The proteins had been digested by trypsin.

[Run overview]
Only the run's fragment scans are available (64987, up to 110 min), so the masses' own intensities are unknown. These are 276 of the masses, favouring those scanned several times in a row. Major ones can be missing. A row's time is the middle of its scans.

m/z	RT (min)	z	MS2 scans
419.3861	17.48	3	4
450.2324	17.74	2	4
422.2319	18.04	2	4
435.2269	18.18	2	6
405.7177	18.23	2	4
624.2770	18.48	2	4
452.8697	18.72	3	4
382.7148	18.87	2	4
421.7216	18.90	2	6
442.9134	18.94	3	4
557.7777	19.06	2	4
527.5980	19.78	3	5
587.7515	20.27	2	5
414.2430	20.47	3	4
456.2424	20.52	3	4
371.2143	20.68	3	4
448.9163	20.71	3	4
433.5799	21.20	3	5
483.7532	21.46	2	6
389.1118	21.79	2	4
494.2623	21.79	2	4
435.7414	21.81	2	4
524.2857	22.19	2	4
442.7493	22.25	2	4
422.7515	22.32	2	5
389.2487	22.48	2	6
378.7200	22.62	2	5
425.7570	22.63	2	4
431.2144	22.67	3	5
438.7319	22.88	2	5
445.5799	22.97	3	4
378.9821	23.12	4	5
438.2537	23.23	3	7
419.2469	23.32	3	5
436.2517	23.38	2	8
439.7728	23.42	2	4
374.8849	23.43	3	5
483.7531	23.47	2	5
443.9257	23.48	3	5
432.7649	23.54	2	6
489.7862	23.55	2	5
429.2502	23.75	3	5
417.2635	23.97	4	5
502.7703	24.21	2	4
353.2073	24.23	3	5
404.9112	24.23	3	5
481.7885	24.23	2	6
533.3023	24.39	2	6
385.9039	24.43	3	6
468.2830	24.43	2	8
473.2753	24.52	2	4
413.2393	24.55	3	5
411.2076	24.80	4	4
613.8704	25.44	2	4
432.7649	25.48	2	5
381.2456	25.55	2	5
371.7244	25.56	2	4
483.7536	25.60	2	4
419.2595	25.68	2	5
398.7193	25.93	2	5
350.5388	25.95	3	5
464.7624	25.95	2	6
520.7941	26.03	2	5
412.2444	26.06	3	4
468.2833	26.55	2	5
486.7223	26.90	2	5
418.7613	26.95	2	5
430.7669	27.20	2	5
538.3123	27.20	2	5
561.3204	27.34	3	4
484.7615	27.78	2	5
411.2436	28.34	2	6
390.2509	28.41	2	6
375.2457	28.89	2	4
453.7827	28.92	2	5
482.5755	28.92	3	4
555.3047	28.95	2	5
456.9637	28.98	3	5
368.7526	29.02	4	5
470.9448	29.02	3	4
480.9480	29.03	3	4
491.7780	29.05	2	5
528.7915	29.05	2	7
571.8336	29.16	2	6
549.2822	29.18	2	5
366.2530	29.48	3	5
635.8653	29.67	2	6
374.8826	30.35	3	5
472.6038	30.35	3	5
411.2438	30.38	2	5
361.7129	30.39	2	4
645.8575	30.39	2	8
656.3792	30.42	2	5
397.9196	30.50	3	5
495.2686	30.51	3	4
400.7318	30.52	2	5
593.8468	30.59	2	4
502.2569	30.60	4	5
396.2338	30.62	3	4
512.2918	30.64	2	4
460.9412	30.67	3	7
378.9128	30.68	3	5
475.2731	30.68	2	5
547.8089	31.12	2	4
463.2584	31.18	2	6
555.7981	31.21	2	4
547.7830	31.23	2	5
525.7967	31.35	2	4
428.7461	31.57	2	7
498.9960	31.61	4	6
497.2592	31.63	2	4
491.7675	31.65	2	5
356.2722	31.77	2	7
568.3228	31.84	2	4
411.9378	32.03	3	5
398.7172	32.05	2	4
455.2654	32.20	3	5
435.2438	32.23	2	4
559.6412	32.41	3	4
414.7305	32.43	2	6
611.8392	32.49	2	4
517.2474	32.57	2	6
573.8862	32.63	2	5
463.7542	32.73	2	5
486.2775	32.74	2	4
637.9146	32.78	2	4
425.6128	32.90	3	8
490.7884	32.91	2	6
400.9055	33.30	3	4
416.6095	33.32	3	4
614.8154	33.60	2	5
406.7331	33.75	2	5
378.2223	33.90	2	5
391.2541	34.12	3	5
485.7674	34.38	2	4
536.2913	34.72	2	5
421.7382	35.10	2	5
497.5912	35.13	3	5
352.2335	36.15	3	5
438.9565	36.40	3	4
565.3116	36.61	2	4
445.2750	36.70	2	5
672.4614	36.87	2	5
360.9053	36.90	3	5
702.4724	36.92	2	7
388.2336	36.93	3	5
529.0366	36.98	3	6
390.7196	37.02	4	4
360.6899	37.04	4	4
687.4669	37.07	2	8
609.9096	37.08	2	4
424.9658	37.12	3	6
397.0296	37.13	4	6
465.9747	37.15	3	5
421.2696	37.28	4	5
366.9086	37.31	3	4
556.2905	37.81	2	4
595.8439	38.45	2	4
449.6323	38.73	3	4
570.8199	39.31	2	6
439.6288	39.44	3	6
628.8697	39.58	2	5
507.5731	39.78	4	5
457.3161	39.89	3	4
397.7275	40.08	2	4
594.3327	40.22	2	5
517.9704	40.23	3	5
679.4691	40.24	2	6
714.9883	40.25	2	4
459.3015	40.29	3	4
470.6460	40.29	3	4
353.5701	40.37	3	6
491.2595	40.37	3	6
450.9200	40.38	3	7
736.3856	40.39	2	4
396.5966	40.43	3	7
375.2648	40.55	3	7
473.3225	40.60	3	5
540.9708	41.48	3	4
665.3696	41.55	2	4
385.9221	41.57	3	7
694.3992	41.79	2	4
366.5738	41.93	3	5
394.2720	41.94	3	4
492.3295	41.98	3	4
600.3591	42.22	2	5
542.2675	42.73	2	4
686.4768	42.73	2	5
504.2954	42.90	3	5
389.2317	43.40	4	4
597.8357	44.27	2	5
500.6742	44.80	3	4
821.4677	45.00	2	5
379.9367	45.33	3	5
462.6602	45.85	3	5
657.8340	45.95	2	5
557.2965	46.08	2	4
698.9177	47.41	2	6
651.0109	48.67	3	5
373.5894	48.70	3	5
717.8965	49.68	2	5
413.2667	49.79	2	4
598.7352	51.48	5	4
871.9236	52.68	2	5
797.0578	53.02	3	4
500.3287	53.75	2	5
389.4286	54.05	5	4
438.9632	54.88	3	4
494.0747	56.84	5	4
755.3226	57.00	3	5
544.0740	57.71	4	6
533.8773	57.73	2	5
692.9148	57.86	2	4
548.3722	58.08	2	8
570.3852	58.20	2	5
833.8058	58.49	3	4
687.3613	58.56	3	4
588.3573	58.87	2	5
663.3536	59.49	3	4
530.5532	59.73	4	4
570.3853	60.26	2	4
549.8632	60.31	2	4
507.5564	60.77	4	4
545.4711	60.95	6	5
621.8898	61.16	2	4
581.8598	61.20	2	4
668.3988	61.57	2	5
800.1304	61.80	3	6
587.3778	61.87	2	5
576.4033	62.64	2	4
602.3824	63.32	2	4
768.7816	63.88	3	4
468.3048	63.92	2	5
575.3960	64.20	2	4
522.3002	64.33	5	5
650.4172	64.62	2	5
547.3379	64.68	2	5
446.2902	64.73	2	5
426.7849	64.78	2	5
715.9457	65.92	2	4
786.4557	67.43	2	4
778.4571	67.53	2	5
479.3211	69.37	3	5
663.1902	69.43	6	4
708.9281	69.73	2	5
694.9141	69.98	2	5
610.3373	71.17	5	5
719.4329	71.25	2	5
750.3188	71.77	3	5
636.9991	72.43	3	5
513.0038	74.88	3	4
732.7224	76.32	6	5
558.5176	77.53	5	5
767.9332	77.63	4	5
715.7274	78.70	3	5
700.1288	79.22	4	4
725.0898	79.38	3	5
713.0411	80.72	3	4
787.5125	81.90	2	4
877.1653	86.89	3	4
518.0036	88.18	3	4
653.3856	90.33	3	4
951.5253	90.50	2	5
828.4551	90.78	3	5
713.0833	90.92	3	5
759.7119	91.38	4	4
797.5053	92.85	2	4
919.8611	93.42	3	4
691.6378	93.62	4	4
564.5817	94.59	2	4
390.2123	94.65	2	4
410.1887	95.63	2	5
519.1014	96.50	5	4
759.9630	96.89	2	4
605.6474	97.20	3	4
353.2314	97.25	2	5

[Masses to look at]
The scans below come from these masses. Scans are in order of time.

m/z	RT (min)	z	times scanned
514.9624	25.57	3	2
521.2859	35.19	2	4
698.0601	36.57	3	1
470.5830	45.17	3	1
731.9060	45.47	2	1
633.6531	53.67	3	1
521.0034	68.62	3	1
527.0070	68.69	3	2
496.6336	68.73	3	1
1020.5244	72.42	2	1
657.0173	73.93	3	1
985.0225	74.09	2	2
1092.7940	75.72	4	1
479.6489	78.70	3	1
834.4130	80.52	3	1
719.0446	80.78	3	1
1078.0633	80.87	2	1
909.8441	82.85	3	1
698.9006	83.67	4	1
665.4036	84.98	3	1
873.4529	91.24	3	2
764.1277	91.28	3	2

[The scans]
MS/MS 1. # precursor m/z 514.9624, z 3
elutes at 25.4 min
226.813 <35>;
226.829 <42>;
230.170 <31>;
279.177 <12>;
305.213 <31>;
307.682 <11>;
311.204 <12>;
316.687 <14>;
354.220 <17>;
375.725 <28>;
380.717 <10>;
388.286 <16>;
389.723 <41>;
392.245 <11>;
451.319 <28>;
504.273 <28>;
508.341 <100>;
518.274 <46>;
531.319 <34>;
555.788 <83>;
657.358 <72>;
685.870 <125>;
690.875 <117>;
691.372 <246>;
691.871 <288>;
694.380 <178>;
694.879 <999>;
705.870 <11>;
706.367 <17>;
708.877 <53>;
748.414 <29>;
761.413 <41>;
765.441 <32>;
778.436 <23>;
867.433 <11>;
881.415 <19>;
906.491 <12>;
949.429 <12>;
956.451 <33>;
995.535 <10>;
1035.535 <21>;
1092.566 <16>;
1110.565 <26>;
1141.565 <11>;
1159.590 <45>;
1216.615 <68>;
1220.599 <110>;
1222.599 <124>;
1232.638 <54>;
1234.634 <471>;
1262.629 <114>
Ions assigned: 451.319: y1 +K(+304.21), 508.341: y2 +G, 765.441: y4 +QE, 995.535: y6 +TE, 392.245: b1 +(+304.21)-S, 778.436: b4 +RTE, 389.723: b4++, 906.491: b5 +Q, 1035.535: b6 +E, 518.274: b6++, 1092.566: b7 +G, 748.414: y4-NH3, 531.319: b2-NH3, 316.687: b3-NH3++, 761.413: b4-NH3, 380.717: b4-H2O++, 305.213: whole tag
Plausible peptides:
- (+304.21)-SRTEQEGK(+304.21), 90%

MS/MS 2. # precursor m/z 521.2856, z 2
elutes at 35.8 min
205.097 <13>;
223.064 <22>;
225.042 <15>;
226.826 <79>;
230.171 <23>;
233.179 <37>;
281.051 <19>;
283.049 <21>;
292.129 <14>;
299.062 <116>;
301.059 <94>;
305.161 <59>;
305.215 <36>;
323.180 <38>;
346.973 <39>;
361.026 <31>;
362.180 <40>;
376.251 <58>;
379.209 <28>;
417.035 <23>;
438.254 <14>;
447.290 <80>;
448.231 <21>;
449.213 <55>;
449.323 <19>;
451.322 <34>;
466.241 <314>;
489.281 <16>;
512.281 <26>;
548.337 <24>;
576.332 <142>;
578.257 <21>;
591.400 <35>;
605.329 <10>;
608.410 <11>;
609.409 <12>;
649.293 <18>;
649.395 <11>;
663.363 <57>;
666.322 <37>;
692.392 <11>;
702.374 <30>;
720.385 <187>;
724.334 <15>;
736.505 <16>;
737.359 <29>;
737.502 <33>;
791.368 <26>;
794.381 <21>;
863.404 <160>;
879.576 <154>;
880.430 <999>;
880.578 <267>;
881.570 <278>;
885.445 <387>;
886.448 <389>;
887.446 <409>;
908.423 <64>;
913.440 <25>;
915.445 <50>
Ions assigned: 379.209: y3 +GFR, 466.241: y4 +S, 666.322: y6 +AE, 376.251: b1 +(+304.21)-A, 447.290: b2 +A, 576.332: b3 +E, 663.363: b4 +S, 720.385: b5 +G, 305.161: y2-NH3, 362.180: y3-NH3, 448.231: y4-H2O, 449.213: y4-NH3, 578.257: y5-NH3, 649.293: y6-NH3, 702.374: b5-H2O, 548.337: a3, 692.392: a5, 512.281: precursor-H2O++, 292.129: int. SGF, 305.215: whole tag
Plausible peptides:
- (+304.21)-AAESGFR, 98%

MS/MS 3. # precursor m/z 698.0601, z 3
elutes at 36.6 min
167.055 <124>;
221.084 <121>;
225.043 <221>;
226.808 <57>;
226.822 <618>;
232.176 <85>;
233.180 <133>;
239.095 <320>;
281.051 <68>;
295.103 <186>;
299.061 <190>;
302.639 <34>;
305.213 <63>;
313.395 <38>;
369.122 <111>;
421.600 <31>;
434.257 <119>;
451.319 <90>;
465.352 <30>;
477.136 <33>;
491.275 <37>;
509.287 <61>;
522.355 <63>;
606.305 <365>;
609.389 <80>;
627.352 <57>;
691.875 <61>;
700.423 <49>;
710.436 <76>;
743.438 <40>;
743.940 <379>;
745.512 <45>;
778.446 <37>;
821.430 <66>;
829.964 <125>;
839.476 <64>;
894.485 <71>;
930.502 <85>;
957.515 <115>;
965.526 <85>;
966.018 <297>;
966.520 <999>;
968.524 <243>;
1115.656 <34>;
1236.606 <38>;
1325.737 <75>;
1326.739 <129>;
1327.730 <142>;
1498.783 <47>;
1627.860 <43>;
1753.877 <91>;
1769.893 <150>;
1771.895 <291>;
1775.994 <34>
Ions assigned: 451.319: y1 +K(+304.21), 522.355: y2 +A, 609.389: y3 +S, 710.436: y4 +T, 839.476: y5 +E, 700.423: y8++ +AGK(+304.21), 743.940: y9++ +S, 829.964: y11++ +GN(+0.98), 434.257: b1 +(+304.21)-E, 491.275: b2 +G, 606.305: b3 +N(+0.98), 627.352: b7++, 691.875: b8++ +E, 821.430: b11++ +TSA, 305.213: whole tag
Plausible peptides:
- (+304.21)-EGN(+0.98)SAGK(+304.21)ETSAK(+304.21), 99%

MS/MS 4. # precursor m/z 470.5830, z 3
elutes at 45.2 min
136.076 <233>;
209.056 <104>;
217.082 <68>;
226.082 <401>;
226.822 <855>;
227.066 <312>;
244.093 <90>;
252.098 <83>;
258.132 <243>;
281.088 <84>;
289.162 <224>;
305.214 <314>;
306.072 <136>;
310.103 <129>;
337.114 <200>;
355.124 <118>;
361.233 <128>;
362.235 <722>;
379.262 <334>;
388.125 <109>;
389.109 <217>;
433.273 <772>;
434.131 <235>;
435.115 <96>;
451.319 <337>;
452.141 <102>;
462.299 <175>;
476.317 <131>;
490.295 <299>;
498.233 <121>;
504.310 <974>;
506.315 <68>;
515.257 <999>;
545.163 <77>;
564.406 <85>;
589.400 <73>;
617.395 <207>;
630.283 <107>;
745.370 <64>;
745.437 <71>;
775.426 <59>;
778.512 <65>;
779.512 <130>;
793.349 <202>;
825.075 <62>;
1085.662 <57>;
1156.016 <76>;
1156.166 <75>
Ions assigned: 289.162: y2 +NR, 515.257: y4 +PE, 258.132: y4++, 630.283: y5 +D, 793.349: y6 +Y, 433.273: b1 +(+304.21)-Q, 504.310: b2 +A, 617.395: b3 +I, 498.233: y4-NH3, 476.317: a2, 589.400: a3, 136.076: imm Y, 305.214: whole tag
Plausible peptides:
- (+304.21)-QAIYDPENR, 99%

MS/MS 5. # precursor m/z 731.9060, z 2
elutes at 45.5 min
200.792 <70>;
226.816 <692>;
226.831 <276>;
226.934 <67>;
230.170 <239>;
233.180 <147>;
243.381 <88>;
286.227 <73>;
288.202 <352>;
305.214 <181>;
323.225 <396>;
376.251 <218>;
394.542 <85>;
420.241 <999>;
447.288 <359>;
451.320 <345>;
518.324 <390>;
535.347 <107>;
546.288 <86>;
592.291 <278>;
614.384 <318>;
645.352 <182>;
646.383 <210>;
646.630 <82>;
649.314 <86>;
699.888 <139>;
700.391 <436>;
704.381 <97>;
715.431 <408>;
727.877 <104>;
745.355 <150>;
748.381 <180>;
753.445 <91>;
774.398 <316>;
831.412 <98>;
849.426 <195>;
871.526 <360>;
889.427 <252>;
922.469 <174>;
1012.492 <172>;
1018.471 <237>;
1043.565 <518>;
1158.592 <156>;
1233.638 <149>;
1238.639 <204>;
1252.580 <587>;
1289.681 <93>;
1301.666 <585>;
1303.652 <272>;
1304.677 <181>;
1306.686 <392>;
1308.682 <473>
Ions assigned: 451.320: y1 +K(+304.21), 614.384: y2 +Y, 715.431: y3 +T, 871.526: y5 +GV, 1043.565: y7 +GD, 420.241: b1 +(+304.21)-N(+0.98), 592.291: b3 +GD, 649.314: b4 +G, 748.381: b5 +V, 849.426: b6 +T, 1012.492: b7 +Y, 831.412: b6-H2O, 305.214: whole tag
Plausible peptides:
- (+304.21)-N(+0.98)GDGVTYK(+304.21), 99%

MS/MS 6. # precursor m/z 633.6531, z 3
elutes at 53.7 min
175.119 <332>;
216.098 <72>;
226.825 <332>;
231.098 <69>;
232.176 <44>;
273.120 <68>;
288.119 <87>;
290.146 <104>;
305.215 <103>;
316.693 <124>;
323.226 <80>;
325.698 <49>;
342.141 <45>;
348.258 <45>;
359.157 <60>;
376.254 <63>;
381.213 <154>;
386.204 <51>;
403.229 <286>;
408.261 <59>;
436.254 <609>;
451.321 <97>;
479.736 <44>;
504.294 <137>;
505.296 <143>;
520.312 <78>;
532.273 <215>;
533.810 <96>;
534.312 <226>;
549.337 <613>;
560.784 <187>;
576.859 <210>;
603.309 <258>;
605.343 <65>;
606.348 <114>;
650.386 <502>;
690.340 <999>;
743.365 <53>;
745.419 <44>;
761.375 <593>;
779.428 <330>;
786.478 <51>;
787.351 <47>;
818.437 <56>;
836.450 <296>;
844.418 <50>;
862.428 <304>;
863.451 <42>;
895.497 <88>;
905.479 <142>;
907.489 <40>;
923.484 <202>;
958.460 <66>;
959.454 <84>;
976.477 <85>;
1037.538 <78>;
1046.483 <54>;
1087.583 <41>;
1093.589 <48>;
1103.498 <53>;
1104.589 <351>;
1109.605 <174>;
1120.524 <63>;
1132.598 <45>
Ions assigned: 175.119: y1 +R, 290.146: y2 +D, 403.229: y3 +I, 532.273: y4 +E, 603.309: y5 +A, 690.340: y6 +S, 761.375: y7 +A, 862.428: y8 +T, 976.477: y9 +N, 1120.524: y11 +GS, 436.254: b1 +(+304.21)-M, 549.337: b2 +I, 650.386: b3 +T, 779.428: b4 +E, 836.450: b5 +G, 923.484: b6 +S, 273.120: y2-NH3, 386.204: y3-NH3, 743.365: y7-H2O, 844.418: y8-H2O, 958.460: y9-H2O, 479.736: y9-H2O++, 1046.483: y10-NH3, 1103.498: y11-NH3, 818.437: b5-H2O, 905.479: b6-H2O, 408.261: a1, 216.098: int. NT, 231.098: int. TE, 288.119: int. TEG, 359.157: int. ASAE, 305.215: whole tag
Plausible peptides:
- (+304.21)-MITEGSNTASAEIDR, 99%

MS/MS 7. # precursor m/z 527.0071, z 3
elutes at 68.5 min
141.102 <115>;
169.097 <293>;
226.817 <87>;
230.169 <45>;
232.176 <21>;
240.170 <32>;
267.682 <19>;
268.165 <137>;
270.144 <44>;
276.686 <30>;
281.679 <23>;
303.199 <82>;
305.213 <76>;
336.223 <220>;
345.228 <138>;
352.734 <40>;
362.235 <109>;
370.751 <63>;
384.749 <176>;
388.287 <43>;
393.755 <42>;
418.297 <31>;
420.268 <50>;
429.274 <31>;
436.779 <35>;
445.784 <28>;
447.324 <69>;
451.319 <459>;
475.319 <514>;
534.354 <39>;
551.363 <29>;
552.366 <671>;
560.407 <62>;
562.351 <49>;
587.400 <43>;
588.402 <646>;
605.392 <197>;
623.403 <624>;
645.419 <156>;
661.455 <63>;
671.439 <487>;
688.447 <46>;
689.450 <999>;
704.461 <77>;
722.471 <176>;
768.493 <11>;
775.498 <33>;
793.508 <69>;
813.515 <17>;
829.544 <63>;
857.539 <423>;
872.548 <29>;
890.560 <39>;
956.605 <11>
Ions assigned: 451.319: y1 +K(+304.21), 552.366: y2 +T, 276.686: y2++, 623.403: y3 +A, 722.471: y4 +V, 793.508: y5 +A, 890.560: y6 +P, 445.784: y6++, 362.235: b1 +(+304.21)-G, 475.319: b2 +L, 588.402: b3 +L, 689.450: b4 +T, 857.539: b6 +PA, 956.605: b7 +V, 534.354: y2-H2O, 267.682: y2-H2O++, 605.392: y3-H2O, 303.199: y3-H2O++, 704.461: y4-H2O, 352.734: y4-H2O++, 775.498: y5-H2O, 872.548: y6-H2O, 436.779: y6-H2O++, 671.439: b4-H2O, 768.493: b5-H2O, 447.324: a2, 560.407: a3, 661.455: a4, 829.544: a6, 141.102: int. PA-CO, 169.097: int. PA, 268.165: int. PAV, 270.144: int. TPA, 305.213: whole tag
Plausible peptides:
- (+304.21)-GLLTPAVATK(+304.21), 99%

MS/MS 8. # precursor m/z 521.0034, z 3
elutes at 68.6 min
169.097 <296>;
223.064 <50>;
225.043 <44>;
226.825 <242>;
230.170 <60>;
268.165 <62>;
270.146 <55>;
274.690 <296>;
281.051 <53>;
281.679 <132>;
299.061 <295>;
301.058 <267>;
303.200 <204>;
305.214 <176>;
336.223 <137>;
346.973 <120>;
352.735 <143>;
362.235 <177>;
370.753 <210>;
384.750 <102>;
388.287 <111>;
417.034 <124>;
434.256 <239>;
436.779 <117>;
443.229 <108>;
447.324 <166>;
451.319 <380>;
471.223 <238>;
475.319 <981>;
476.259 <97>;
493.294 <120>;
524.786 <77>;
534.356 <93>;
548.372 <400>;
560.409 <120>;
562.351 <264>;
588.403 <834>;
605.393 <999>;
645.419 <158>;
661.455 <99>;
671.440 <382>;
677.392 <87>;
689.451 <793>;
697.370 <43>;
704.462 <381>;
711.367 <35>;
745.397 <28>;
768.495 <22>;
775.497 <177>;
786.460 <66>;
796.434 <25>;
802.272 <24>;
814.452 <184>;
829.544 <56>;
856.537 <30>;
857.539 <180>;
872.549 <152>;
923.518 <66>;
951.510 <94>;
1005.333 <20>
Relative to scan 7, this peptide measures about 18.01 Da lighter. Recurring here: that scan's b1, b2, b3, b4, b6 and y1. Shifted by that mass: scan 7's y2 to 534.356, y3 to 605.393, y4 to 704.462, y5 to 775.497, y6 to 872.549.
Ions assigned: 451.319: y1 +K(+304.21), 534.356: y2 +T(-18.01), 605.393: y3 +A, 303.200: y3++, 704.462: y4 +V, 352.735: y4++, 775.497: y5 +A, 872.549: y6 +P, 436.779: y6++, 362.235: b1 +(+304.21)-G, 475.319: b2 +L, 588.403: b3 +L, 689.451: b4 +T, 857.539: b6 +PA, 671.440: b4-H2O, 768.495: b5-H2O, 447.324: a2, 560.409: a3, 661.455: a4, 829.544: a6, 169.097: int. PA, 268.165: int. PAV, 270.146: int. TPA, 305.214: whole tag
Plausible peptides:
- (+304.21)-GLLTPAVAT(-18.01)K(+304.21), 90%

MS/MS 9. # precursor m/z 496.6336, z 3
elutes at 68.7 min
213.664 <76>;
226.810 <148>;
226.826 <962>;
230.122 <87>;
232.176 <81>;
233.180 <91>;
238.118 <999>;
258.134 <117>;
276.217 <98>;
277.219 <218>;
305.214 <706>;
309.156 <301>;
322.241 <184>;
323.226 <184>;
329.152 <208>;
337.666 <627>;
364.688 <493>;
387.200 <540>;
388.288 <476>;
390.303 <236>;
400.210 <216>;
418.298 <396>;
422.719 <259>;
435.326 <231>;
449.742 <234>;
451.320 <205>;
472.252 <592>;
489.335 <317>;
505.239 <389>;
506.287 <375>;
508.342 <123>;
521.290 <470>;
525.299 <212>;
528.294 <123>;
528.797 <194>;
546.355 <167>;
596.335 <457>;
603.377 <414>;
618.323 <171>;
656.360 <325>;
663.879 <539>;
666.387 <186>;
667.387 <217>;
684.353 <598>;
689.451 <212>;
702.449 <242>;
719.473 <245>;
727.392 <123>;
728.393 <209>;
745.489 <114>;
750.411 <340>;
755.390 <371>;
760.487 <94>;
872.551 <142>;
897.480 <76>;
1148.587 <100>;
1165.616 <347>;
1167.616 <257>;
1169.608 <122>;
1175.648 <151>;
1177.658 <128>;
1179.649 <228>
Ions assigned: no assignments
Plausible peptides: not identified

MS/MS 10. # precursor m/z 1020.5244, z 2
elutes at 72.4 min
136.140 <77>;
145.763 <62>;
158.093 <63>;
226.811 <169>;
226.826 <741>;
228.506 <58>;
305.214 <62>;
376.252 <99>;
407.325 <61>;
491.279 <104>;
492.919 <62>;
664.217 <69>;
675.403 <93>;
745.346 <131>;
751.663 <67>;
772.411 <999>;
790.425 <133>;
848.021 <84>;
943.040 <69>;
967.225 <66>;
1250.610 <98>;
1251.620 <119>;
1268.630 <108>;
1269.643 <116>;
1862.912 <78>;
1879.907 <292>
Ions assigned: 772.411: y7, 1250.610: y11, 376.252: b1 +(+304.21)-A, 491.279: b2 +D, 675.403: b4 +LA, 790.425: b5 +D, 1268.630: b9, 158.093: y1-NH3, 305.214: whole tag, 1251.620: y11 iso1, 1269.643: b9 iso1
Plausible peptides:
- (+304.21)-ADLADTYVDPMAAQVR, 90%

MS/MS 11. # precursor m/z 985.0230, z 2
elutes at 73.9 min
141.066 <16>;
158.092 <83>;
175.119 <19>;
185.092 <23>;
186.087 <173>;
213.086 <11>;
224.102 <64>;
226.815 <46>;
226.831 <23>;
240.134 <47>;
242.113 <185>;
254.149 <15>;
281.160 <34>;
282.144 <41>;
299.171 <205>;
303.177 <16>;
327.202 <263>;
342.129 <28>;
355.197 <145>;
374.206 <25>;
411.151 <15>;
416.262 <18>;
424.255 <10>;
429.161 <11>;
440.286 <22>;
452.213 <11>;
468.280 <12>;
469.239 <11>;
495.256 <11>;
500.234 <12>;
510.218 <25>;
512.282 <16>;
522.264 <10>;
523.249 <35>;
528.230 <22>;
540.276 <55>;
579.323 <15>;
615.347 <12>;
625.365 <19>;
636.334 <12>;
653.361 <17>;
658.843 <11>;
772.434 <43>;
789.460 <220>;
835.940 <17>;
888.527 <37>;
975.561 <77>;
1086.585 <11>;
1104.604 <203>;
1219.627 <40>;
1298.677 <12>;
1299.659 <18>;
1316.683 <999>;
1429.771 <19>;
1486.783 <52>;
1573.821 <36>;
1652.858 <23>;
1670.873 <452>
Ions assigned: 175.119: y1 +R, 303.177: y2 +Q, 416.262: y3 +L, 579.323: y4 +Y, 789.460: y6 +PL, 888.527: y7 +V, 975.561: y8 +S, 1104.604: y9 +E, 1219.627: y10 +D, 1316.683: y11 +P, 658.843: y11++, 1429.771: y12 +I, 1486.783: y13 +G, 1573.821: y14 +S, 1670.873: y15 +P, 835.940: y15++, 186.087: b2 +NA, 299.171: b3 +I, 540.276: b6 +PSG, 653.361: b7 +I, 772.434: y6-NH3, 1086.585: y9-H2O, 1298.677: y11-H2O, 1299.659: y11-NH3, 1652.858: y15-H2O, 281.160: b3-H2O, 282.144: b3-NH3, 522.264: b6-H2O, 523.249: b6-NH3, 636.334: b7-NH3, 158.092: a2, 512.282: a6, 625.365: a7, 185.092: int. PS, 213.086: int. PD, 224.102: int. PSG-H2O, 242.113: int. PSG, 342.129: int. PDE, 355.197: int. IPSG, 374.206: int. PLY, 429.161: int. PDES, 528.230: int. PDESV, 615.347: int. PLYLQ
Plausible peptides:
- NAIPSGIPDESVPLYLQR, 99%

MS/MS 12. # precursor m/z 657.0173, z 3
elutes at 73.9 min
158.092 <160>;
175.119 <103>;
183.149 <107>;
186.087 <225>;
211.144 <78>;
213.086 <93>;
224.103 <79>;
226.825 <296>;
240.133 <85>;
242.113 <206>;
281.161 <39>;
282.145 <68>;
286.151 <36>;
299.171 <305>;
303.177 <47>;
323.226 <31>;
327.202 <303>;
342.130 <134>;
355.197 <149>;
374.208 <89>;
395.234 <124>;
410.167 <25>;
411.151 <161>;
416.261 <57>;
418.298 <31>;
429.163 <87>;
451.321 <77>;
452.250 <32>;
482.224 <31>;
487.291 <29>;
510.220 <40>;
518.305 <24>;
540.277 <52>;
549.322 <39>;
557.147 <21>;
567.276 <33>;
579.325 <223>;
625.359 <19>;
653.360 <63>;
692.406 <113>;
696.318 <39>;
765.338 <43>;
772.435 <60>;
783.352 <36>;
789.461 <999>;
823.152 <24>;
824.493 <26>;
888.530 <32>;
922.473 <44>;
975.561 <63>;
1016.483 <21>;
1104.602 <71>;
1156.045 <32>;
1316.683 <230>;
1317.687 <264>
Same neutral mass as scan 11, at another charge and at about the same time. Shared peaks include scan 11's y2, y3, y4, y6, y7, y8, y9 and y11.
Ions assigned: 175.119: y1 +R, 303.177: y2 +Q, 416.261: y3 +L, 579.325: y4 +Y, 692.406: y5 +L, 789.461: y6 +P, 395.234: y6++, 888.530: y7 +V, 975.561: y8 +S, 1104.602: y9 +E, 1316.683: y11 +PD, 186.087: b2 +NA, 299.171: b3 +I, 540.277: b6 +PSG, 653.360: b7 +I, 286.151: y2-NH3, 772.435: y6-NH3, 281.161: b3-H2O, 282.145: b3-NH3, 158.092: a2, 183.149: int. IP-CO, 211.144: int. IP, 213.086: int. PD, 224.103: int. PSG-H2O, 242.113: int. PSG, 342.130: int. PDE, 355.197: int. IPSG, 374.208: int. PLY, 429.163: int. PDES, 452.250: int. PSGIP, 487.291: int. PLYL, 567.276: int. PSGIPD, 1317.687: y11 iso1
Plausible peptides:
- NAIPSGIPDESVPLYLQR, 99%

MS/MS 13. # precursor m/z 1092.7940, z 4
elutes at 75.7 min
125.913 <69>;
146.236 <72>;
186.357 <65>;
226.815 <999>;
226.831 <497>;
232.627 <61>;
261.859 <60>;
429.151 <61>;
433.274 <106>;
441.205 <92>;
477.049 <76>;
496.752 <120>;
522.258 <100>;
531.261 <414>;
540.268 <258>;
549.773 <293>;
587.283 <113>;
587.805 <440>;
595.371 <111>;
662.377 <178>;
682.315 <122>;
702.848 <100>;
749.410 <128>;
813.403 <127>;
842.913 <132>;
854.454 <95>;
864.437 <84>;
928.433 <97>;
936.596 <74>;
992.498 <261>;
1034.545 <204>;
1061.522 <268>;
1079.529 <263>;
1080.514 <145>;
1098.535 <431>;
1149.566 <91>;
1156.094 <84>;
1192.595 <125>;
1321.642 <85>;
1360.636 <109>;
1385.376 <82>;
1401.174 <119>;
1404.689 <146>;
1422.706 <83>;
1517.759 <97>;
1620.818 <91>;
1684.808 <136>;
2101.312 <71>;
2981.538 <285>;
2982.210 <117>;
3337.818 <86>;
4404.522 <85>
Ions assigned: 864.437: y14++, 1098.535: b7, 1684.808: b12, 1620.818: b27++, 1080.514: b7-H2O
Plausible peptides:
- (+304.21)-GFMEVETPMMQVIPGGASARPFITHHNALDLDM(+15.99)YLR via the M+3 peak, 35%
- (+304.21)-GFMEVETPMMQVIPGGASARPFITHHN(+0.98)ALDLDM(+15.99)YLR via the M+2 peak, 15%
- something else, 50%
The 1 Da shift has two readings: isotope or deamidation.

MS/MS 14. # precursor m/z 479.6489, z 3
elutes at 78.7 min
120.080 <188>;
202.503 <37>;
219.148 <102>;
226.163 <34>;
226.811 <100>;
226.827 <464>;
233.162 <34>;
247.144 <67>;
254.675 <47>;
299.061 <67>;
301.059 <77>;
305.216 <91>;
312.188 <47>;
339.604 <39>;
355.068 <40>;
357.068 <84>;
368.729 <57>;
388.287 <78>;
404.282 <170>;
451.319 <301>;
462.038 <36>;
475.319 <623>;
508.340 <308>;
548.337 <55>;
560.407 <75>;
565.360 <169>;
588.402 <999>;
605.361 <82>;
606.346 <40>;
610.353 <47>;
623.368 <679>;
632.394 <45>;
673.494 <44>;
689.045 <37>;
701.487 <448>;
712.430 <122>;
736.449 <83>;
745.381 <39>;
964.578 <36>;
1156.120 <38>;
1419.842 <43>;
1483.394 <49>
Ions assigned: 451.319: y1 +K(+304.21), 226.163: y1++, 623.368: y3 +GD, 312.188: y3++, 736.449: y4 +I, 368.729: y4++, 475.319: b1 +(+42.01)-K(+304.21), 588.402: b2 +L, 701.487: b3 +I, 548.337: y2-H2O, 605.361: y3-H2O, 606.346: y3-NH3, 560.407: a2, 673.494: a3, 305.216: whole tag
Plausible peptides:
- (+42.01)-K(+304.21)LIIGDK(+304.21), 95%

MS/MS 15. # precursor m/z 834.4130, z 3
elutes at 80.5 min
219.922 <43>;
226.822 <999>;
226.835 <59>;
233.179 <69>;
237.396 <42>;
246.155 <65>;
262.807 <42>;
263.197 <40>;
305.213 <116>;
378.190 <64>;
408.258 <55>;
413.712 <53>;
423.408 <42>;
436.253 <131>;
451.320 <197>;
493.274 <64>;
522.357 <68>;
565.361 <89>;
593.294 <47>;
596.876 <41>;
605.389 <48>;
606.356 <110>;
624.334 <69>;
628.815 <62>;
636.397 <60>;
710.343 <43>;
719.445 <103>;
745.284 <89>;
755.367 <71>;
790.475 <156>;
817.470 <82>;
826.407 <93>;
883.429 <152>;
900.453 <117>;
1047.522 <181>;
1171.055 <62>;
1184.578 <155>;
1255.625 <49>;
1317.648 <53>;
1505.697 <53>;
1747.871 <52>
Ions assigned: 900.453: y7, 1047.522: y8 +F, 1184.578: y9 +H, 1255.625: y10 +A, 1505.697: y12 +SY, 624.334: b3 +(+304.21)-STM, 755.367: b4 +M, 826.407: b5 +A, 883.429: b6 +G, 1317.648: b10, 305.213: whole tag
Plausible peptides:
- (+304.21)-STMMAGLSYAHFTQYGYLR, 99%

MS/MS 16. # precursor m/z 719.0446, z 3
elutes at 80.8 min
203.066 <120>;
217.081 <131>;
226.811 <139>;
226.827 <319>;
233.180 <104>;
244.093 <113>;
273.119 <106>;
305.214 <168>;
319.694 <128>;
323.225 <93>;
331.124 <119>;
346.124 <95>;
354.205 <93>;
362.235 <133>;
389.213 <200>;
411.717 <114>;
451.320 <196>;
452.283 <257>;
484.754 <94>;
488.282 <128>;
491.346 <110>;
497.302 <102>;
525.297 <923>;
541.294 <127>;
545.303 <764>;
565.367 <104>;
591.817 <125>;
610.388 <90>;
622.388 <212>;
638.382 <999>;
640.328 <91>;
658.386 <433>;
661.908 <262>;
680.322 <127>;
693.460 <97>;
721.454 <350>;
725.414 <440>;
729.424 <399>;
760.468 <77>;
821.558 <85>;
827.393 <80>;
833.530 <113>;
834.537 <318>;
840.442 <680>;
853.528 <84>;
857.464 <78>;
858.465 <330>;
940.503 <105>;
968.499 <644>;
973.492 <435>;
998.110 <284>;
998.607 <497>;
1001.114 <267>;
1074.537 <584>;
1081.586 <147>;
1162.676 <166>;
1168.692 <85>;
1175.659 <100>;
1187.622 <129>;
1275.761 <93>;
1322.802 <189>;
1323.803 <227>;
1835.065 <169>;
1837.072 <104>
Ions assigned: 389.213: y3 +VDR, 488.282: y4 +V, 545.303: y5 +G, 658.386: y6 +I, 729.424: y7 +A, 858.465: y8 +E, 973.492: y9 +D, 1074.537: y10 +T, 1187.622: y11 +L, 362.235: b1 +(+304.21)-G, 525.297: b2 +Y, 638.382: b3 +I, 725.414: b4 +S, 840.442: b5 +D, 968.499: b6 +Q, 1081.586: b7 +L, 273.119: y2-NH3, 497.302: a2, 610.388: a3, 940.503: a6, 203.066: int. SD, 217.081: int. TD, 244.093: int. DQ, 331.124: int. SDQ, 346.124: int. TDE, 305.214: whole tag
Plausible peptides:
- (+304.21)-GYISDQLTDEAIGVVDR, 99%
Further peaks fit a co-eluting peptide: (+304.21)-FLGVLPEDVK(+304.21)K(+304.21) (3+), giving 451.320: y1, 565.367: b2, 622.388: b3, 721.454: b4, 834.537: b5, 1175.659: b8, 1323.803: y6

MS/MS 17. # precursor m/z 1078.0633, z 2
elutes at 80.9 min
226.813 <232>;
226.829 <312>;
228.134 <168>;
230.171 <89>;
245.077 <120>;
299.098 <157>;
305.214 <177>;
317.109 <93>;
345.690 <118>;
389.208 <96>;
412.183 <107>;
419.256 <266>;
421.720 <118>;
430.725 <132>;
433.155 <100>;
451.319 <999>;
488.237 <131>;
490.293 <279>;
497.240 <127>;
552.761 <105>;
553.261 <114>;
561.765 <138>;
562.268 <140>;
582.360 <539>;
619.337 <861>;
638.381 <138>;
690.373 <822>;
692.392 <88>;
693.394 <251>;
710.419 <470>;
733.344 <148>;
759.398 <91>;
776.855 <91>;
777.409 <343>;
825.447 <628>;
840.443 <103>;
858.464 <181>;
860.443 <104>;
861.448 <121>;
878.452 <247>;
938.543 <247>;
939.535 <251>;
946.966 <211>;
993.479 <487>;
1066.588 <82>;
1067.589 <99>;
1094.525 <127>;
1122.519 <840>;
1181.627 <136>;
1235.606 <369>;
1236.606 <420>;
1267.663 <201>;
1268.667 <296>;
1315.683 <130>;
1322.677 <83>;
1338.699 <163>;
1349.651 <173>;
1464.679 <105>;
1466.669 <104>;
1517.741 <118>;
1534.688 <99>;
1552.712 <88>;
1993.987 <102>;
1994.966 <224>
The same neutral mass as scan 16, at another charge and at about the same time. Shared peaks include scan 16's b3, b5 and y8.
Ions assigned: 858.464: y8, 1315.683: y12, 1517.741: y14 +SD, 638.381: b3 +(+304.21)-GYI, 840.443: b5 +SD, 305.214: whole tag
Plausible peptides:
- (+304.21)-GYISDQLTDEAIGVVDR, 90%
Further peaks fit a co-eluting peptide: (+304.21)-NAEASTDELNDSLNLASNQLDQMK(+304.21) (3+), giving 451.319: y1, 490.293: b2, 582.360: y2, 619.337: b3, 690.373: b4, 710.419: y3, 777.409: b5, 825.447: y4, 878.452: b6, 993.479: b7, 1066.588: y6, 1122.519: b8, 1235.606: b9, 1267.663: y8, 1338.699: y9, 1349.651: b10, 1464.679: b11

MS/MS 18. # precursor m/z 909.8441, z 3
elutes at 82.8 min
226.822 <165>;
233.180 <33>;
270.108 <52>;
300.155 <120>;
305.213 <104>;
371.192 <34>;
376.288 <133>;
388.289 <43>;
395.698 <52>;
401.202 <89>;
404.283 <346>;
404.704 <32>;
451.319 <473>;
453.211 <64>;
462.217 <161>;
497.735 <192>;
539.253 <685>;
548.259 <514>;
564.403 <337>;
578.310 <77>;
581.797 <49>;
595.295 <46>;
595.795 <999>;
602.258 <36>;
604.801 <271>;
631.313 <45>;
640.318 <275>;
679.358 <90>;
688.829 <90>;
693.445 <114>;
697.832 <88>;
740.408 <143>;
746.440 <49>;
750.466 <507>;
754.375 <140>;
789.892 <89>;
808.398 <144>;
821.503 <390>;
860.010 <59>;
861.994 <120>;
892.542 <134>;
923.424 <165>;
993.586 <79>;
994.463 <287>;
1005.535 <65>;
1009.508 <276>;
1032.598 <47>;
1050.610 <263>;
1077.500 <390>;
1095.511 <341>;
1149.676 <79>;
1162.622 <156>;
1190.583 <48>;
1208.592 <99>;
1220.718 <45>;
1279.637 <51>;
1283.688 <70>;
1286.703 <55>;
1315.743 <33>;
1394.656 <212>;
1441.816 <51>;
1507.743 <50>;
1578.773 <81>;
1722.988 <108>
Ions assigned: 740.408: y6, 1009.508: y9 +PGD, 1441.816: y10 +K(+304.21), 1722.988: y13 +PAL, 861.994: y13++, 1162.622: y19++, 404.283: b1 +(+304.21)-V, 746.440: b5, 1005.535: b7 +MQ, 1286.703: b10 +PAL, 860.010: b11++ +K(+304.21), 376.288: a1, 305.213: whole tag
Plausible peptides:
- (+304.21)-VPTGSMQPALK(+304.21)PGDFIFASR, 90%

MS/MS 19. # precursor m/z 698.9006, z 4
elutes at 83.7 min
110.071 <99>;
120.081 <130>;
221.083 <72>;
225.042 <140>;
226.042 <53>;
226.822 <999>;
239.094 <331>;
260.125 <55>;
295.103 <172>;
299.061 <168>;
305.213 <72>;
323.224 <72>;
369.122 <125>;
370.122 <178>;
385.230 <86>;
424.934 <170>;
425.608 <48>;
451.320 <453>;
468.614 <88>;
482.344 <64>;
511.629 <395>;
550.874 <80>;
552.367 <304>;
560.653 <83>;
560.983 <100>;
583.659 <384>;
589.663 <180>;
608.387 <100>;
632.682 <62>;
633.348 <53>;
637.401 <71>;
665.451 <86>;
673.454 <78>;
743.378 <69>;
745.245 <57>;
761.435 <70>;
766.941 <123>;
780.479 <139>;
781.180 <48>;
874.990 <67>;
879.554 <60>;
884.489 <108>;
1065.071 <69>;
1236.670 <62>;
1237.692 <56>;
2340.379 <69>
Ions assigned: 451.320: y1 +K(+304.21), 552.367: y2 +T, 665.451: y3 +L, 780.479: y4 +D, 879.554: y5 +V, 482.344: b3++ +(+304.21)-ILK(+304.21), 550.874: b4++ +H, 608.387: b5++ +D, 424.934: b6+++ +G, 468.614: b7+++ +M, 766.941: b8++ +E, 511.629: b8+++, 560.653: b9+++ +F, 589.663: b10+++ +S, 874.990: b10-H2O++, 110.071: imm H, 120.081: imm F, 305.213: whole tag, 560.983: b9+++ iso1
Plausible peptides:
- (+304.21)-ILK(+304.21)HDGMEFSFVDLTK(+304.21), 99%

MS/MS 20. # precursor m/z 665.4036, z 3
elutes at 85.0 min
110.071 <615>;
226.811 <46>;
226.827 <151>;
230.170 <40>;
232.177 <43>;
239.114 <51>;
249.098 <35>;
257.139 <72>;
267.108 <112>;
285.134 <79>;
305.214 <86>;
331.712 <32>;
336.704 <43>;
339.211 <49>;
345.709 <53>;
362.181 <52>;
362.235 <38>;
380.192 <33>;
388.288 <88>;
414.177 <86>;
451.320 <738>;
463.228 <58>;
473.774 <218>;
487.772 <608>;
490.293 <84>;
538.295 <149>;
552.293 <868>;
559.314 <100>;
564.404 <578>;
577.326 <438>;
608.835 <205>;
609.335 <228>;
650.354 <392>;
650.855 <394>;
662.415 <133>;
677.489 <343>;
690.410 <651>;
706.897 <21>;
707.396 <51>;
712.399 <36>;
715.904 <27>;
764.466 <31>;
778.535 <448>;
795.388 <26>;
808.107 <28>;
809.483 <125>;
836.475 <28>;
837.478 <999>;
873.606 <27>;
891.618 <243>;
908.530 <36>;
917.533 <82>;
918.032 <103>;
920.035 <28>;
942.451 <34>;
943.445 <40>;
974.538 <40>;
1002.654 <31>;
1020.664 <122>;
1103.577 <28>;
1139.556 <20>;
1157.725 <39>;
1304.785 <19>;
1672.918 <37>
Ions assigned: 451.320: y1 +K(+304.21), 564.404: y2 +L, 677.489: y3 +L, 778.535: y4 +T, 891.618: y5 +L, 1020.664: y6 +E, 1157.725: y7 +H, 1304.785: y8 +F, 362.235: b1 +(+304.21)-G, 490.293: b2 +Q, 577.326: b3 +S, 690.410: b4 +I, 837.478: b5 +F, 974.538: b6 +H, 487.772: b6++, 1103.577: b7 +E, 552.293: b7++, 608.835: b8++ +L, 715.904: b10++ +TL, 873.606: y5-H2O, 1002.654: y6-H2O, 559.314: b3-H2O, 650.354: b9-H2O++, 706.897: b10-H2O++, 662.415: a4, 809.483: a5, 239.114: int. HE-CO, 249.098: int. HE-H2O, 257.139: int. FH-CO, 267.108: int. HE, 285.134: int. FH, 362.181: int. HEL-H2O, 380.192: int. HEL, 414.177: int. FHE, 110.071: imm H, 305.214: whole tag, 609.335: b8++ iso1, 650.855: b9-H2O++ iso1
Plausible peptides:
- (+304.21)-GQSIFHELTLLK(+304.21), 99%

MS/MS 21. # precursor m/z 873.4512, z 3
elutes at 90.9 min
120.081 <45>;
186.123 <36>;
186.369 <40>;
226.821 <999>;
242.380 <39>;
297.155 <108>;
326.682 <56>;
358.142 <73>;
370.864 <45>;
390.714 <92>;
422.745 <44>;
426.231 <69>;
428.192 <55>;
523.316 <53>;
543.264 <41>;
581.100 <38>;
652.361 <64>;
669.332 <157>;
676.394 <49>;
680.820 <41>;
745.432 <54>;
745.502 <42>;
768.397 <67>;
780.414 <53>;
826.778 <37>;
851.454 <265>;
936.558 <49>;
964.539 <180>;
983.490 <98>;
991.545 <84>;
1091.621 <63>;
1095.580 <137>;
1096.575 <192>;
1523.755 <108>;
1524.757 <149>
Ions assigned: 669.332: y5, 768.397: y6 +V, 983.490: y8 +SQ, 1096.575: y9 +L, 1523.755: y13, 523.316: b2 +(+304.21)-AF, 652.361: b3 +E, 780.414: b4 +Q, 851.454: b5 +A, 964.539: b6 +I, 1095.580: b7 +M, 297.155: int. PAQ, 428.192: int. MPAQ, 120.081: imm F, 1524.757: y13 iso1
Plausible peptides:
- (+304.21)-AFEQAIMPAQMLSQVPYFSR, 99%

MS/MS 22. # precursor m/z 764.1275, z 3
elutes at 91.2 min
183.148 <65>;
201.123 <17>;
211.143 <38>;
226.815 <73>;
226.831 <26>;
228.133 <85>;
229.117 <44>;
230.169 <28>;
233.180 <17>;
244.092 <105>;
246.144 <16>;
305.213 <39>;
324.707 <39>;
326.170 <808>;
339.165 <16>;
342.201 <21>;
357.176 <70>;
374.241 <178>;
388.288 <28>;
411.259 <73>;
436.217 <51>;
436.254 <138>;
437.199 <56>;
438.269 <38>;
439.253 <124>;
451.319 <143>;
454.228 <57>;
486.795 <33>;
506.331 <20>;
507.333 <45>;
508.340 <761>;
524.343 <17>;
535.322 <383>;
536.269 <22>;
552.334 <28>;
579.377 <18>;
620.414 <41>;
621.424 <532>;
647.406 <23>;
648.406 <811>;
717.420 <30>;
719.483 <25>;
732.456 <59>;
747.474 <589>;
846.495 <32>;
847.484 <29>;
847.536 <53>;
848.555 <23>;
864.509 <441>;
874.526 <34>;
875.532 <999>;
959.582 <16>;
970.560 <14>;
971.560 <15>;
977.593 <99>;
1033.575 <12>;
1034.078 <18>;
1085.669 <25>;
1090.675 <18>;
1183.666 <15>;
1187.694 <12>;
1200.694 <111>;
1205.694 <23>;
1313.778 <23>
Ions assigned: 451.319: y1 +K(+304.21), 508.340: y2 +G, 621.424: y3 +I, 864.509: y5 +N(+0.98)Q, 977.593: y6 +L, 1090.675: y7 +L, 1205.694: y8 +D, 436.254: b1 +(+304.21)-M, 535.322: b2 +V, 648.406: b3 +I, 747.474: b4 +V, 875.532: b5 +Q, 1085.669: b7 +PL, 1200.694: b8 +D, 1313.778: b9 +L, 732.456: y4-NH3, 847.484: y5-NH3, 1187.694: y8-H2O, 1183.666: b8-NH3, 620.414: a3, 719.483: a4, 847.536: a5, 183.148: int. PL-CO, 201.123: int. LD-CO, 211.143: int. PL, 228.133: int. VQ, 229.117: int. LD, 244.092: int. N(+0.98)Q, 326.170: int. PLD, 342.201: int. LDL, 357.176: int. LN(+0.98)Q, 438.269: int. IVQP, 439.253: int. PLDL, 454.228: int. QPLD, 552.334: int. PLDLL, 305.213: whole tag
Plausible peptides:
- (+304.21)-MVIVQPLDLLN(+0.98)QIGK(+304.21), 65%
- (+304.21)-MVIVQPLDLLNQ(+0.98)IGK(+304.21), 35%
Localization is not certain.

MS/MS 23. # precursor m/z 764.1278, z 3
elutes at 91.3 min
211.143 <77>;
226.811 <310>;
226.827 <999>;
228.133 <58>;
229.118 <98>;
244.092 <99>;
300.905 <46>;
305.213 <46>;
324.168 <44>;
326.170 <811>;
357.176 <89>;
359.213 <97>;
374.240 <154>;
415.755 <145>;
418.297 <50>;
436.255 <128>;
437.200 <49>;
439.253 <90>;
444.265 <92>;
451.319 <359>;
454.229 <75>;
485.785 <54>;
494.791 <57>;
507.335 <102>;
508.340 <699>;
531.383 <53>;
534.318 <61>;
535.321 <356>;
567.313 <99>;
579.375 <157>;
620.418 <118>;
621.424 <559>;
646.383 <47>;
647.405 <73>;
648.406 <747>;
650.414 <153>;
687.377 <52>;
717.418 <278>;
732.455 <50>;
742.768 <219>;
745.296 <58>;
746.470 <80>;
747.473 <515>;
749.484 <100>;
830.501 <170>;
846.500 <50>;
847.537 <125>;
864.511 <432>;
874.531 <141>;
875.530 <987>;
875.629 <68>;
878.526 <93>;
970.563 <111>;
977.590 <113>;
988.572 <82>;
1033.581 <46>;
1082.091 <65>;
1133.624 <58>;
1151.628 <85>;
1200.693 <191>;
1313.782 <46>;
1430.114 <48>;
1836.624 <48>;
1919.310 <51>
Ions assigned: 451.319: y1 +K(+304.21), 508.340: y2 +G, 621.424: y3 +I, 749.484: y4 +Q, 864.511: y5 +N(+0.98), 977.590: y6 +L, 878.526: y13++, 436.255: b1 +(+304.21)-M, 535.321: b2 +V, 648.406: b3 +I, 747.473: b4 +V, 875.530: b5 +Q, 1200.693: b8 +PLD, 1313.782: b9 +L, 732.455: y4-NH3, 847.537: a5, 211.143: int. PL, 228.133: int. VQ, 229.118: int. LD, 244.092: int. N(+0.98)Q, 326.170: int. PLD, 357.176: int. LN(+0.98)Q, 439.253: int. PLDL, 454.229: int. QPLD, 305.213: whole tag
Plausible peptides:
- (+304.21)-MVIVQPLDLLN(+0.98)QIGK(+304.21), 95%

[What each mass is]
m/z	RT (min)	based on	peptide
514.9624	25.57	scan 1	(+304.21)-SRTEQEGK(+304.21)
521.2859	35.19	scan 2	(+304.21)-AAESGFR
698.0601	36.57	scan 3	(+304.21)-EGN(+0.98)SAGK(+304.21)ETSAK(+304.21)
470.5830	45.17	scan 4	(+304.21)-QAIYDPENR
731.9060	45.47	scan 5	(+304.21)-N(+0.98)GDGVTYK(+304.21)
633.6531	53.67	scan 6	(+304.21)-MITEGSNTASAEIDR
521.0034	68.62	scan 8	(+304.21)-GLLTPAVAT(-18.01)K(+304.21)
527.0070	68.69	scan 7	(+304.21)-GLLTPAVATK(+304.21)
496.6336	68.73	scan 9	unlabelled
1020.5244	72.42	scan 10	(+304.21)-ADLADTYVDPMAAQVR
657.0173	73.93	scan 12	NAIPSGIPDESVPLYLQR
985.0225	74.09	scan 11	NAIPSGIPDESVPLYLQR
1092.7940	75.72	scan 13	(+304.21)-GFMEVETPMMQVIPGGASARPFITHHNALDLDM(+15.99)YLR via the M+3 peak (only a guess)
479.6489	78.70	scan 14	(+42.01)-K(+304.21)LIIGDK(+304.21)
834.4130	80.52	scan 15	(+304.21)-STMMAGLSYAHFTQYGYLR
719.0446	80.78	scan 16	(+304.21)-GYISDQLTDEAIGVVDR
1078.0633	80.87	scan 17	(+304.21)-GYISDQLTDEAIGVVDR
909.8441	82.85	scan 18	(+304.21)-VPTGSMQPALK(+304.21)PGDFIFASR
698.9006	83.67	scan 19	(+304.21)-ILK(+304.21)HDGMEFSFVDLTK(+304.21)
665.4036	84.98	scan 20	(+304.21)-GQSIFHELTLLK(+304.21)
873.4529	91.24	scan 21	(+304.21)-AFEQAIMPAQMLSQVPYFSR
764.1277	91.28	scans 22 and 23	(+304.21)-MVIVQPLDLLN(+0.98)QIGK(+304.21)